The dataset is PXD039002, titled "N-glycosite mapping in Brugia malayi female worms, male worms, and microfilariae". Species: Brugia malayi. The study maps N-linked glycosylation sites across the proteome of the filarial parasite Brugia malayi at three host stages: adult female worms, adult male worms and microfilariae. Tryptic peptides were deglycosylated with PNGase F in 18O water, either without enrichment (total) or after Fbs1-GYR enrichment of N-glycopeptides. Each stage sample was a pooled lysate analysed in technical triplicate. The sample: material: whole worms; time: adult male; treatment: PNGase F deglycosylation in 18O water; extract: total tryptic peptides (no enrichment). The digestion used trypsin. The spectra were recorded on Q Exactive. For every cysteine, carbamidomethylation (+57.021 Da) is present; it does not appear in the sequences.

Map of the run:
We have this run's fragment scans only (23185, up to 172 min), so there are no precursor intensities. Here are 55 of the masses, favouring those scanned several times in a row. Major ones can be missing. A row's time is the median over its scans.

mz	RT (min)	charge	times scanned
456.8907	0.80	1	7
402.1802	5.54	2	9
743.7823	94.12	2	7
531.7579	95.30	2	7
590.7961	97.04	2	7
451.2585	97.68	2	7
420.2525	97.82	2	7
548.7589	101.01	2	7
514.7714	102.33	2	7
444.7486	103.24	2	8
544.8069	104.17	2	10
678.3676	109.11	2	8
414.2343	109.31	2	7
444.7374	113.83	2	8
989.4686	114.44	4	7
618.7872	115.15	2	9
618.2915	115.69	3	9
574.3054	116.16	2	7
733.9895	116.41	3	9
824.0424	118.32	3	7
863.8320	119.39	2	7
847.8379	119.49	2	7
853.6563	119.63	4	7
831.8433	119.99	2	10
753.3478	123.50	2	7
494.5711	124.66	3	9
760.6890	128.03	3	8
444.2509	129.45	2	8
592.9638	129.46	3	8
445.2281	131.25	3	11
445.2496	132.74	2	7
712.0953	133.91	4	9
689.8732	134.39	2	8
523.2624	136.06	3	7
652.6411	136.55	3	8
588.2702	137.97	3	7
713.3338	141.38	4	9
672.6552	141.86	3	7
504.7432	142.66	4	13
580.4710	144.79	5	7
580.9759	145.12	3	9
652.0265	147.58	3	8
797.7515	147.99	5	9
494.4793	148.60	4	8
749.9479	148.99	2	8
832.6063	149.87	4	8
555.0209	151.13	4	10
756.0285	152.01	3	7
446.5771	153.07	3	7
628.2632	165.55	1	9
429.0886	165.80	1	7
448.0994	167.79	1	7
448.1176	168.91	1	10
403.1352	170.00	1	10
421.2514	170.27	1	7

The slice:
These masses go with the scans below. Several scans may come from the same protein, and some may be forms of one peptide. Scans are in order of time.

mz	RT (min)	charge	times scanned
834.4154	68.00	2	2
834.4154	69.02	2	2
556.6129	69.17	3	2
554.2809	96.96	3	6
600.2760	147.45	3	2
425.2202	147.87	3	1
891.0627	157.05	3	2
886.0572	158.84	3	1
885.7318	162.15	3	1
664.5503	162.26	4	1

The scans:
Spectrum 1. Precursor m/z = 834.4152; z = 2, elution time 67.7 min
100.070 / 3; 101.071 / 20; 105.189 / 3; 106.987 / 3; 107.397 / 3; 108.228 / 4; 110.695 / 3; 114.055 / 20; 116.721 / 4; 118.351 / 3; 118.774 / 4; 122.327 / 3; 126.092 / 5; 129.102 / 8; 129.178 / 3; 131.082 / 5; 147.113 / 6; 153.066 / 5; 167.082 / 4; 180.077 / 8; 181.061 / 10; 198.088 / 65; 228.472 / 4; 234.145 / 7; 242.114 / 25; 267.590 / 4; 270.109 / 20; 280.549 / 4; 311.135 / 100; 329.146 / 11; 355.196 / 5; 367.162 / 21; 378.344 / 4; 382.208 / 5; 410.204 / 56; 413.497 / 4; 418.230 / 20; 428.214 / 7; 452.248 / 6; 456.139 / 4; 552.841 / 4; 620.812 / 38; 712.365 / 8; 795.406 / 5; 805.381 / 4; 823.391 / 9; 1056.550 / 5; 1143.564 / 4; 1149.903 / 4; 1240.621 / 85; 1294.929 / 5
Explained peaks: 101.07 immonium Q, 114.06 b1, 129.10 y1-H2O, 147.11 y1, 234.15 y2, 242.11 b2, 270.11 int(PGD), 311.14 b3-H2O, 329.15 b3, 367.16 int(PPGD), 410.20 b4-H2O, 418.23 y4, 428.21 b4, 620.81 y12^2+, 1143.56 y11, 1240.62 y12
Candidate: [+42.0106]-AQSVPPGDINTQPSSK
Confidence: high
Alternatives: nothing close

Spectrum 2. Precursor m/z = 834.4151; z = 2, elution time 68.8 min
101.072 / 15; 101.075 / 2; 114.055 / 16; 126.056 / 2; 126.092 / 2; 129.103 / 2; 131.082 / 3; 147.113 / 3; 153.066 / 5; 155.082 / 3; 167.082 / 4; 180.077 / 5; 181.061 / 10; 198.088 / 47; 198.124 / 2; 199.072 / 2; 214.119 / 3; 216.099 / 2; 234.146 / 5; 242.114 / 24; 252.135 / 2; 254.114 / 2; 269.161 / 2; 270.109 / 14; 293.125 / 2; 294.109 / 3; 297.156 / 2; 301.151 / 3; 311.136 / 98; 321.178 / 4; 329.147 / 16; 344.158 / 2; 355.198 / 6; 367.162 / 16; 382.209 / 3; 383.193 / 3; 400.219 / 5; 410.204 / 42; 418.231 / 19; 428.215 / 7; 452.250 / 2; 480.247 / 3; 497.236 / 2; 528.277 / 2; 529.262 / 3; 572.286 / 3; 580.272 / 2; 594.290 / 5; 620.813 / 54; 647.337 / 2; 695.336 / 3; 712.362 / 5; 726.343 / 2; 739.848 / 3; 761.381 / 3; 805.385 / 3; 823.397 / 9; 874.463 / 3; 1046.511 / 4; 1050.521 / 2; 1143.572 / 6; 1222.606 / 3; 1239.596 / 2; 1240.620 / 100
The same precursor as scan 1. The peaks in common include scan 1's b3, b4, y1, y2, y4, y11, y12 and y12^2+.
Explained peaks: 101.07 immonium Q, 114.06 b1, 129.10 y1-H2O, 147.11 y1, 155.08 int(PG), 198.09 int(QS-H2O), 214.12 a2, 216.10 int(QS), 234.15 y2, 242.11 b2, 252.14 int(PPG), 270.11 int(PGD), 301.15 a3, 311.14 b3-H2O, 321.18 y3, 329.15 b3, 344.16 int(NTQ), 367.16 int(PPGD), 383.19 int(PGDI), 400.22 y4-H2O, 410.20 b4-H2O, 418.23 y4, 428.22 b4, 480.25 int(PPGDI), 497.24 int(PGDIN), 528.28 y5-H2O, 529.26 y5-NH3, 572.29 y11^2+, 594.29 int(PPGDIN), 620.81 y12^2+, 647.34 y6, 761.38 y7, 874.46 y8, 1046.51 y10, 1143.57 y11, 1222.61 y12-H2O, 1240.62 y12
Candidate: [+42.0106]-AQSVPPGDINTQPSSK
Confidence: high
Alternatives: nothing close

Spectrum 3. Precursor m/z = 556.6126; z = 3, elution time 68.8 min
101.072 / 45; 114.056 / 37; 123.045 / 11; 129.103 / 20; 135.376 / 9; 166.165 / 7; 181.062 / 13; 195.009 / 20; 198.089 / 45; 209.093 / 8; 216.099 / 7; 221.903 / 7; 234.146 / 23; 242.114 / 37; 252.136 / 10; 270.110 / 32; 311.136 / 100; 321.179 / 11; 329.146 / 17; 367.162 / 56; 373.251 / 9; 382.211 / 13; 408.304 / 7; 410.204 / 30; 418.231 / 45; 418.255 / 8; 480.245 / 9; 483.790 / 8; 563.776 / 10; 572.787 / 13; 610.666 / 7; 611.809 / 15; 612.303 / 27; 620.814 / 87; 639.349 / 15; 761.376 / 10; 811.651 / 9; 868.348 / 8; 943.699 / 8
The same neutral mass as scan 1, at another charge. Shared peaks include that scan's b1, b2, b3, y2, y4 and y12^2+.
Explained peaks: 101.07 immonium Q, 114.06 b1, 129.10 y1-H2O, 198.09 int(QS-H2O), 216.10 int(QS), 234.15 y2, 242.11 b2, 252.14 int(PPG), 270.11 int(PGD), 311.14 b3-H2O, 321.18 y3, 329.15 b3, 367.16 int(PPGD), 410.20 b4-H2O, 418.23 y4, 480.25 int(PPGDI), 563.78 y11-NH3^2+, 611.81 y12-H2O^2+, 612.30 y12-NH3^2+, 620.81 y12^2+, 761.38 y7
Candidate: [+42.0106]-AQSVPPGDINTQPSSK
Confidence: high
Alternatives: nothing close

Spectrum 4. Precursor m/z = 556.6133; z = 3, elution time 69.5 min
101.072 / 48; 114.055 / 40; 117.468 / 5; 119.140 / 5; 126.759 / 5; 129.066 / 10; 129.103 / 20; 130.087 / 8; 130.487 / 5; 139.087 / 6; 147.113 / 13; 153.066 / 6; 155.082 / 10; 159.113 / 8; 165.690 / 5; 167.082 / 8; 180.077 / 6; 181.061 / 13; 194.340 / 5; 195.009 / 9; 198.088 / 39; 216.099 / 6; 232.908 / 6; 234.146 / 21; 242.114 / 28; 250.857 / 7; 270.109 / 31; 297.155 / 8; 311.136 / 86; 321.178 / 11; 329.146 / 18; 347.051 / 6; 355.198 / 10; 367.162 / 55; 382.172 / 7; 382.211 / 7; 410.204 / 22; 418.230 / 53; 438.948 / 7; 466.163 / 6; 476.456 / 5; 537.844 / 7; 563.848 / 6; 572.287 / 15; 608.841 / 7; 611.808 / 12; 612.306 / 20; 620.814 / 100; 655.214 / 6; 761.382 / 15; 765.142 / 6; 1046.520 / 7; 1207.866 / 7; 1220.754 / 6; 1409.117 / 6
Same precursor as scan 3. The peaks in common include scan 3's b1, b2, b3, y2, y3, y4, y7 and y12^2+.
Explained peaks: 101.07 immonium Q, 114.06 b1, 129.10 y1-H2O, 130.09 y1-NH3, 147.11 y1, 155.08 int(PG), 198.09 int(QS-H2O), 216.10 int(QS), 234.15 y2, 242.11 b2, 270.11 int(PGD), 311.14 b3-H2O, 321.18 y3, 329.15 b3, 367.16 int(PPGD), 410.20 b4-H2O, 418.23 y4, 572.29 y11^2+, 611.81 y12-H2O^2+, 612.31 y12-NH3^2+, 620.81 y12^2+, 761.38 y7, 1046.52 y10
Candidate: [+42.0106]-AQSVPPGDINTQPSSK
Confidence: high
Alternatives: nothing close

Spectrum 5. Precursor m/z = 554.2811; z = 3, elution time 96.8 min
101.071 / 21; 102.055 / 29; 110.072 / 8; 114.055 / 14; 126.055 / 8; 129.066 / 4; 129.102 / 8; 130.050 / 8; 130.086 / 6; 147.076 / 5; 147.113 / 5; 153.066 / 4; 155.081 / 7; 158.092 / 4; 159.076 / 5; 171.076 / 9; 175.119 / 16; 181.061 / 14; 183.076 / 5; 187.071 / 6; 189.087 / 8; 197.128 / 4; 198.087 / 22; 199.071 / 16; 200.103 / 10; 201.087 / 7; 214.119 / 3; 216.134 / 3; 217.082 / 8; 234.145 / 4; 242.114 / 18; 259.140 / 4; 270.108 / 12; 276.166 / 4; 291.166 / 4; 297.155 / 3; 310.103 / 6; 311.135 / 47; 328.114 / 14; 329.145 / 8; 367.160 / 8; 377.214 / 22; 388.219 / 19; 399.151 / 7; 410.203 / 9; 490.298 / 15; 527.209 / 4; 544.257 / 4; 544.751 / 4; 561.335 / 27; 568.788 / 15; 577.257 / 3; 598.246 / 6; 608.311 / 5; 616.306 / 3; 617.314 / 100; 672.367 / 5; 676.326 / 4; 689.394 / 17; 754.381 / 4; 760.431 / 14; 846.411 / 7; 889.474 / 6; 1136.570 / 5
Explained peaks: 101.07 immonium Q, 110.07 immonium H, 114.06 b1, 129.10 y1-H2O, 130.09 y1-NH3, 147.11 y1, 214.12 a2, 216.13 y2-H2O, 234.15 y2, 242.11 b2, 270.11 int(PGD), 291.17 y3, 311.14 b3-H2O, 329.15 b3, 367.16 int(PPGD), 388.22 y4, 410.20 b4-H2O, 568.79 y11^2+, 608.31 y12-H2O^2+, 754.38 y7, 1136.57 y11
Candidate: [+42.0106]-AQSVPPGDIHTQPGSK
Confidence: high
Alternatives: nothing close
Apparently also in the isolation window: ESEAQAITTR, charge 2, m/z 553.28; its peaks: 175.12 y1, 217.08 b2, 276.17 y2, 377.21 y3, 490.30 y4, 561.34 y5, 689.39 y6, 760.43 y7, 889.47 y8

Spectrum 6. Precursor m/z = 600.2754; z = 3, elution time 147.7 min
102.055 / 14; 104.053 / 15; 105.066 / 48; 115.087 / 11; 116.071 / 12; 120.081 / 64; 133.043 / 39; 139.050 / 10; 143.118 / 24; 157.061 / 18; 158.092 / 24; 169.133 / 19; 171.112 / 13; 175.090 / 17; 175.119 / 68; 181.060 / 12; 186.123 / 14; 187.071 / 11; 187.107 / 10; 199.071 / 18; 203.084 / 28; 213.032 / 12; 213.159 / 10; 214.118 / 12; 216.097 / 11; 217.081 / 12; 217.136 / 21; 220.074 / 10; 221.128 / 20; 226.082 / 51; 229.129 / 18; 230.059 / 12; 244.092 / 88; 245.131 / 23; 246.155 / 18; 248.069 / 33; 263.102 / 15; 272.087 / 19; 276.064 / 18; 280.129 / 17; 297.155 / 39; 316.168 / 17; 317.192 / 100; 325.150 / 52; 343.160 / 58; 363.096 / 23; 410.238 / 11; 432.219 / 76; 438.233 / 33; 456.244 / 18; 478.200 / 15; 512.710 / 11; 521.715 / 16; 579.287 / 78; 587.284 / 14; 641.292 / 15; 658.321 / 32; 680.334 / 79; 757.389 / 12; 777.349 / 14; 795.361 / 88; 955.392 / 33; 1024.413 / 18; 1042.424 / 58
Explained peaks: 102.06 a1, 104.05 immonium M, 120.08 immonium F, 133.04 immonium C(cam), 143.12 int(AV-CO), 158.09 y1-NH3, 171.11 int(AV), 175.09 int(MA-CO), 175.12 y1, 186.12 int(NV-CO), 187.07 int(DA), 187.11 int(VS), 199.07 int(DT-H2O), 203.08 int(MA), 213.16 int(VL), 214.12 int(NV), 216.10 a2, 217.08 int(DT), 217.14 int(LM-CO), 220.07 int(SC-CO), 226.08 b2-H2O, 229.13 y2-NH3, 230.06 int(SC-H2O), 244.09 b2, 245.13 int(LM), 246.16 y2, 248.07 int(SC), 263.10 int(FD), 276.06 int(CD), 316.17 int(LMA), 317.19 y3, 325.15 b3-H2O, 343.16 b3, 363.10 int(SCD), 432.22 y4, 438.23 b4-H2O, 456.24 b4, 478.20 y8^2+, 512.71 y9-H2O^2+, 521.72 y9^2+, 579.29 y5, 587.28 b5, 641.29 b6-NH3, 658.32 b6, 680.33 y6, 757.39 b7, 777.35 y7-H2O, 795.36 y7, 955.39 y8, 1024.41 y9-H2O, 1042.42 y9
Candidate: ENVLMAVSCDTFDAAR
Confidence: high
Alternatives: nothing close

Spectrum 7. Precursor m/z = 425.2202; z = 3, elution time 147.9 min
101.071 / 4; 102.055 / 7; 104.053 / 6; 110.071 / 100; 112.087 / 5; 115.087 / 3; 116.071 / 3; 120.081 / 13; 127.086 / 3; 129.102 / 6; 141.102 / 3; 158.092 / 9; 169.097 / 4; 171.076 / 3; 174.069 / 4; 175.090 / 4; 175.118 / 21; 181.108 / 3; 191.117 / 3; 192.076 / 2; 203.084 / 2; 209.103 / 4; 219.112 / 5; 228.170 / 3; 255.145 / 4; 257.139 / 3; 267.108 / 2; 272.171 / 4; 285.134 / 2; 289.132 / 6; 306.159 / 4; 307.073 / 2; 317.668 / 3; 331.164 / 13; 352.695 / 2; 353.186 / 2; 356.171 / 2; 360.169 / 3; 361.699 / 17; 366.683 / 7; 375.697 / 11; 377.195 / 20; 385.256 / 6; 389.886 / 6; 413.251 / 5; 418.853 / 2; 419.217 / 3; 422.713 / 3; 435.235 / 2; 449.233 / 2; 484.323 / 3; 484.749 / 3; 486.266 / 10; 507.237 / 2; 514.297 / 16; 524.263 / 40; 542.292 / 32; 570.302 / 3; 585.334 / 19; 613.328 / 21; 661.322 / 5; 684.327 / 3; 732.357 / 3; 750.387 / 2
Explained peaks: no ion series assigned
Candidate: none found

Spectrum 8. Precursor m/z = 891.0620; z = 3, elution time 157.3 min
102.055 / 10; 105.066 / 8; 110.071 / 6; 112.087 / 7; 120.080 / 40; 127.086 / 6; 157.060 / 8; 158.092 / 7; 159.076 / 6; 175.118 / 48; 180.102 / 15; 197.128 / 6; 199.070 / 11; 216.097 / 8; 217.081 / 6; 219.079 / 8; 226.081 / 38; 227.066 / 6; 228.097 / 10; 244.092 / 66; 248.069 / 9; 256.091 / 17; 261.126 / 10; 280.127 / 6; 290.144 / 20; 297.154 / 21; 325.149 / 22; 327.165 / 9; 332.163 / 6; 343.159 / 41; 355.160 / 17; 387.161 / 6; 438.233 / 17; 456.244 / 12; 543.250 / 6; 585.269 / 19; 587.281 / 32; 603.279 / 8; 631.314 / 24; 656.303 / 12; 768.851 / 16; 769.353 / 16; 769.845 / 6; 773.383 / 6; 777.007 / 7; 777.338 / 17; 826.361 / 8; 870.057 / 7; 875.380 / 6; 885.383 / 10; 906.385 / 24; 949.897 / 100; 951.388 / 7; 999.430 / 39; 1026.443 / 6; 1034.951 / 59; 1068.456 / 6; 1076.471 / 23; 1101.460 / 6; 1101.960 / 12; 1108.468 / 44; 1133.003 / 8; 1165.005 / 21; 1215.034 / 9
Compared with scan 6, the neutral mass is about 872.36 Da heavier. The peaks in common include scan 6's b2, b3, b4 and y1.
Explained peaks: 102.06 a1, 112.09 immonium R-NH3, 120.08 immonium F, 158.09 y1-NH3, 175.12 y1, 199.07 int(DT-H2O), 216.10 a2, 217.08 int(DT), 219.08 int(M[+15.9949]A), 226.08 b2-H2O, 227.07 b2-NH3, 244.09 b2, 248.07 int(SC), 261.13 int(LM[+15.9949]), 290.14 y2, 325.15 b3-H2O, 332.16 int(LM[+15.9949]A), 343.16 b3, 387.16 y3-NH3, 438.23 b4-H2O, 456.24 b4, 543.25 y9-NH3^2+, 585.27 b5-H2O, 587.28 y10^2+, 603.28 b5, 631.31 y5, 656.30 b6-H2O, 768.85 y13^2+, 769.35 y13^2+ isotope, 773.38 b7, 777.01 y20^3+, 777.34 y20^3+ isotope, 826.36 y14^2+, 875.38 y7, 885.38 precursor-NH3^3+, 906.39 y15^2+, 949.90 y16^2+, 999.43 y17^2+, 1026.44 y18-NH3^2+, 1034.95 y18^2+, 1076.47 y19-CH4SO^2+, 1108.47 y19^2+, 1133.00 y20-CH4SO^2+, 1165.01 y20^2+
Candidate: ENVLM[+15.9949]AVSCDTFDAAREDINNDR
Confidence: high
Alternatives: nothing close

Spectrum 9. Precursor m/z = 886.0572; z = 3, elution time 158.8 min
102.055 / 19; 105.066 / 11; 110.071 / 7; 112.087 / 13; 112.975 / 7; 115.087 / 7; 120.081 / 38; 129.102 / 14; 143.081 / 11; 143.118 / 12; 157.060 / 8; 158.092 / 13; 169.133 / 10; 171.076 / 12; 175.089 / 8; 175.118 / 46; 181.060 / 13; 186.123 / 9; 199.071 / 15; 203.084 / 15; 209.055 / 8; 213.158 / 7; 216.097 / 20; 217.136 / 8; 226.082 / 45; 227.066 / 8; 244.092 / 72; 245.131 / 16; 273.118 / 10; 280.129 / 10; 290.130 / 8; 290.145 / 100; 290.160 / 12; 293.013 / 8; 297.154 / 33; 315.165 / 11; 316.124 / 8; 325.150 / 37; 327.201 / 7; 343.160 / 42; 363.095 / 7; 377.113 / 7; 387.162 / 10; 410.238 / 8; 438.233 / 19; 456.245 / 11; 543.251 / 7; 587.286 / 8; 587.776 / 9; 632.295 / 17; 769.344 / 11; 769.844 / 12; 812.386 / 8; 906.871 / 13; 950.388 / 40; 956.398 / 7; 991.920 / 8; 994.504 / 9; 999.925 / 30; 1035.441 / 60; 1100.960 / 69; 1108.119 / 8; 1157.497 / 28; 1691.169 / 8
Relative to scan 8, this peptide measures about 15.01 Da lighter. The peaks in common include scan 8's b2, b3, b4, y1 and y2. Shifted by that mass, divided by the ion's charge: that scan's y19^2+ to 1100.96, y20^2+ to 1157.50.
Explained peaks: 102.06 a1, 112.09 immonium R-NH3, 115.09 int(AA-CO), 120.08 immonium F, 143.08 int(AA), 158.09 y1-NH3, 175.09 int(MA-CO), 175.12 y1, 203.08 int(MA), 213.16 int(VL), 216.10 a2, 217.14 int(LM-CO), 226.08 b2-H2O, 227.07 b2-NH3, 244.09 b2, 245.13 int(LM), 273.12 y2-NH3, 290.15 y2, 315.17 a3, 325.15 b3-H2O, 327.20 int(NVL), 343.16 b3, 363.10 int(SCD), 377.11 int(CDT), 387.16 y3-H2O, 438.23 b4-H2O, 456.25 b4, 543.25 y9-H2O^2+, 587.29 b5, 587.78 y10^2+, 632.30 y5, 769.34 y13^2+, 769.84 y13^2+ isotope, 906.87 y15^2+, 950.39 y16^2+, 999.93 y17^2+, 1035.44 y18^2+, 1100.96 y19^2+, 1157.50 y20^2+
Candidate: ENVLMAVSCDTFDAAREDINN[+0.9840]DR
Confidence: fairly high
Alternatives: ENVLMAVSCDTFDAAREDIN[+0.9840]NDR (very low)

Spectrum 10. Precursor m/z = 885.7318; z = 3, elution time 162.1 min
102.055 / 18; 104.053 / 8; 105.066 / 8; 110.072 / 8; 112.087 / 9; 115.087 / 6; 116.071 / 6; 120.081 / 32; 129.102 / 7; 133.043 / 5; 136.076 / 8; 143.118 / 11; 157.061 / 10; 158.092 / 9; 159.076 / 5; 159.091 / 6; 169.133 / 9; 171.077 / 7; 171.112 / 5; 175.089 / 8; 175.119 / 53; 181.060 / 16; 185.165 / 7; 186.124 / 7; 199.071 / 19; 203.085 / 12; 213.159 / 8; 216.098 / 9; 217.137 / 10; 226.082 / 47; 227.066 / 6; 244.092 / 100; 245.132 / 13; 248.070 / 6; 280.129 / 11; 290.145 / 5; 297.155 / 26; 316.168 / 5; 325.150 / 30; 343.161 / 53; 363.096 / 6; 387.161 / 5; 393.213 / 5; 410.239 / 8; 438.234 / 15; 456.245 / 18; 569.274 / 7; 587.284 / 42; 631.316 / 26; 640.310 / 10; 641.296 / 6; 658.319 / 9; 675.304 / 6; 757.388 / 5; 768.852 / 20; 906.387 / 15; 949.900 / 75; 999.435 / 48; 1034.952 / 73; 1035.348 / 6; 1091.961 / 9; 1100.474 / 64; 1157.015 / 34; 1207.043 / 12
Relative to scan 9, this peptide measures about 0.98 Da lighter. Recurring here: that scan's b2, b3, b4, b5, y1 and y2. Moved by the same mass, divided by the ion's charge: scan 9's y5 to 631.32, y13^2+ to 768.85, y15^2+ to 906.39, y16^2+ to 949.90, y17^2+ to 999.44.
Explained peaks: 102.06 a1, 104.05 immonium M, 112.09 immonium R-NH3, 120.08 immonium F, 133.04 immonium C(cam), 143.12 int(AV-CO), 158.09 y1-NH3, 171.11 int(AV), 175.09 int(MA-CO), 175.12 y1, 185.17 int(VL-CO), 203.09 int(MA), 213.16 int(VL), 216.10 a2, 217.14 int(LM-CO), 226.08 b2-H2O, 227.07 b2-NH3, 244.09 b2, 245.13 int(LM), 248.07 int(SC), 290.15 y2, 316.17 int(LMA), 325.15 b3-H2O, 343.16 b3, 363.10 int(SCD), 387.16 y3-NH3, 438.23 b4-H2O, 456.25 b4, 569.27 b5-H2O, 587.28 b5, 631.32 y5, 640.31 b6-H2O, 641.30 b6-NH3, 658.32 b6, 757.39 b7, 768.85 y13^2+, 906.39 y15^2+, 949.90 y16^2+, 999.44 y17^2+, 1034.95 y18^2+, 1091.96 y19-NH3^2+, 1100.47 y19^2+, 1157.02 y20^2+
Candidate: ENVLMAVSCDTFDAAREDINNDR
Confidence: high
Alternatives: nothing close

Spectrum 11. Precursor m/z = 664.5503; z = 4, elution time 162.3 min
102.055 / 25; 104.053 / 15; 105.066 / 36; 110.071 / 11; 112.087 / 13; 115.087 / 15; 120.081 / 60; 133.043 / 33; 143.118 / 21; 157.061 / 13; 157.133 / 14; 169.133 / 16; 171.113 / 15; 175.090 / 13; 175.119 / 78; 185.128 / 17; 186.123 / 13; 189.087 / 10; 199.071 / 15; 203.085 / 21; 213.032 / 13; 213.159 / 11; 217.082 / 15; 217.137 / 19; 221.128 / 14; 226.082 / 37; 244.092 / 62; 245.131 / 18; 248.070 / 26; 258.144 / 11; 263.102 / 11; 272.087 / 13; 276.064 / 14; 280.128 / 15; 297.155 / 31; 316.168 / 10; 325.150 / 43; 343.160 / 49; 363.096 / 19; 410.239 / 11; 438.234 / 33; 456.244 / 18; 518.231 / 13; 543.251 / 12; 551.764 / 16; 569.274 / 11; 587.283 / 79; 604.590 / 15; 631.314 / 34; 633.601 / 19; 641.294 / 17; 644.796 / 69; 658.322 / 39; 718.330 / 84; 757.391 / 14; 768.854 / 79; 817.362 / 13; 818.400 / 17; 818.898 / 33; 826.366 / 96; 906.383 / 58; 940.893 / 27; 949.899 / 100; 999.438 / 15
The same neutral mass as scan 10, at another charge and at about the same time. The peaks in common include scan 10's b6, b7, y1, y5, y13^2+, y15^2+, y16^2+ and y17^2+.
Explained peaks: 102.06 a1, 104.05 immonium M, 112.09 immonium R-NH3, 120.08 immonium F, 133.04 immonium C(cam), 143.12 int(AV-CO), 171.11 int(AV), 175.09 int(MA-CO), 175.12 y1, 189.09 int(DT-CO), 199.07 int(DT-H2O), 203.09 int(MA), 213.16 int(VL), 217.08 int(DT), 217.14 int(LM-CO), 226.08 b2-H2O, 244.09 b2, 245.13 int(LM), 248.07 int(SC), 258.14 int(AVS), 263.10 int(FD), 276.06 int(CD), 316.17 int(LMA), 325.15 b3-H2O, 343.16 b3, 363.10 int(SCD), 438.23 b4-H2O, 456.24 b4, 518.23 y4, 543.25 y9-NH3^2+, 551.76 y9^2+, 569.27 b5-H2O, 587.28 b5, 604.59 y15^3+, 631.31 y5, 633.60 y16^3+, 641.29 b6-NH3, 644.80 y11^2+, 658.32 b6, 718.33 y12^2+, 757.39 b7, 768.85 y13^2+, 817.36 y14-H2O^2+, 826.37 y14^2+, 906.38 y15^2+, 940.89 y16-H2O^2+, 949.90 y16^2+, 999.44 y17^2+
Candidate: ENVLMAVSCDTFDAAREDINNDR
Confidence: high
Alternatives: nothing close

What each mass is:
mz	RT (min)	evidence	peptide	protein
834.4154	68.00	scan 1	[+42.0106]-AQSVPPGDINTQPSSK	a variant or close relative of Major sperm protein (A0A5S6PMP6)
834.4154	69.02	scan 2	[+42.0106]-AQSVPPGDINTQPSSK	a variant or close relative of Major sperm protein (A0A5S6PMP6)
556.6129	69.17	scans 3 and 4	[+42.0106]-AQSVPPGDINTQPSSK	a variant or close relative of Major sperm protein (A0A5S6PMP6)
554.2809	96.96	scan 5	[+42.0106]-AQSVPPGDIHTQPGSK	a variant or close relative of Major sperm protein (A0A5S6PMP6)
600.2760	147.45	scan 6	ENVLMAVSCDTFDAAR	a variant or close relative of Major sperm protein (A0A5S6PMP6)
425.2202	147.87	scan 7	not assigned	-
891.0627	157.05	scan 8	ENVLM[+15.9949]AVSCDTFDAAREDINNDR	a variant or close relative of Major sperm protein (A0A5S6PMP6)
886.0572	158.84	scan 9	ENVLMAVSCDTFDAAREDINN[+0.9840]DR (site uncertain)	a variant or close relative of Major sperm protein (A0A5S6PMP6)
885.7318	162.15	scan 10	ENVLMAVSCDTFDAAREDINNDR	a variant or close relative of Major sperm protein (A0A5S6PMP6)
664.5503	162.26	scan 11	ENVLMAVSCDTFDAAREDINNDR	a variant or close relative of Major sperm protein (A0A5S6PMP6)

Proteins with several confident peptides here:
- Scans 1, 2, 3, 4, 5, 6, 8, 9, 10 and 11: 4 peptides of Major sperm protein (A0A5S6PMP6) or of its close relatives.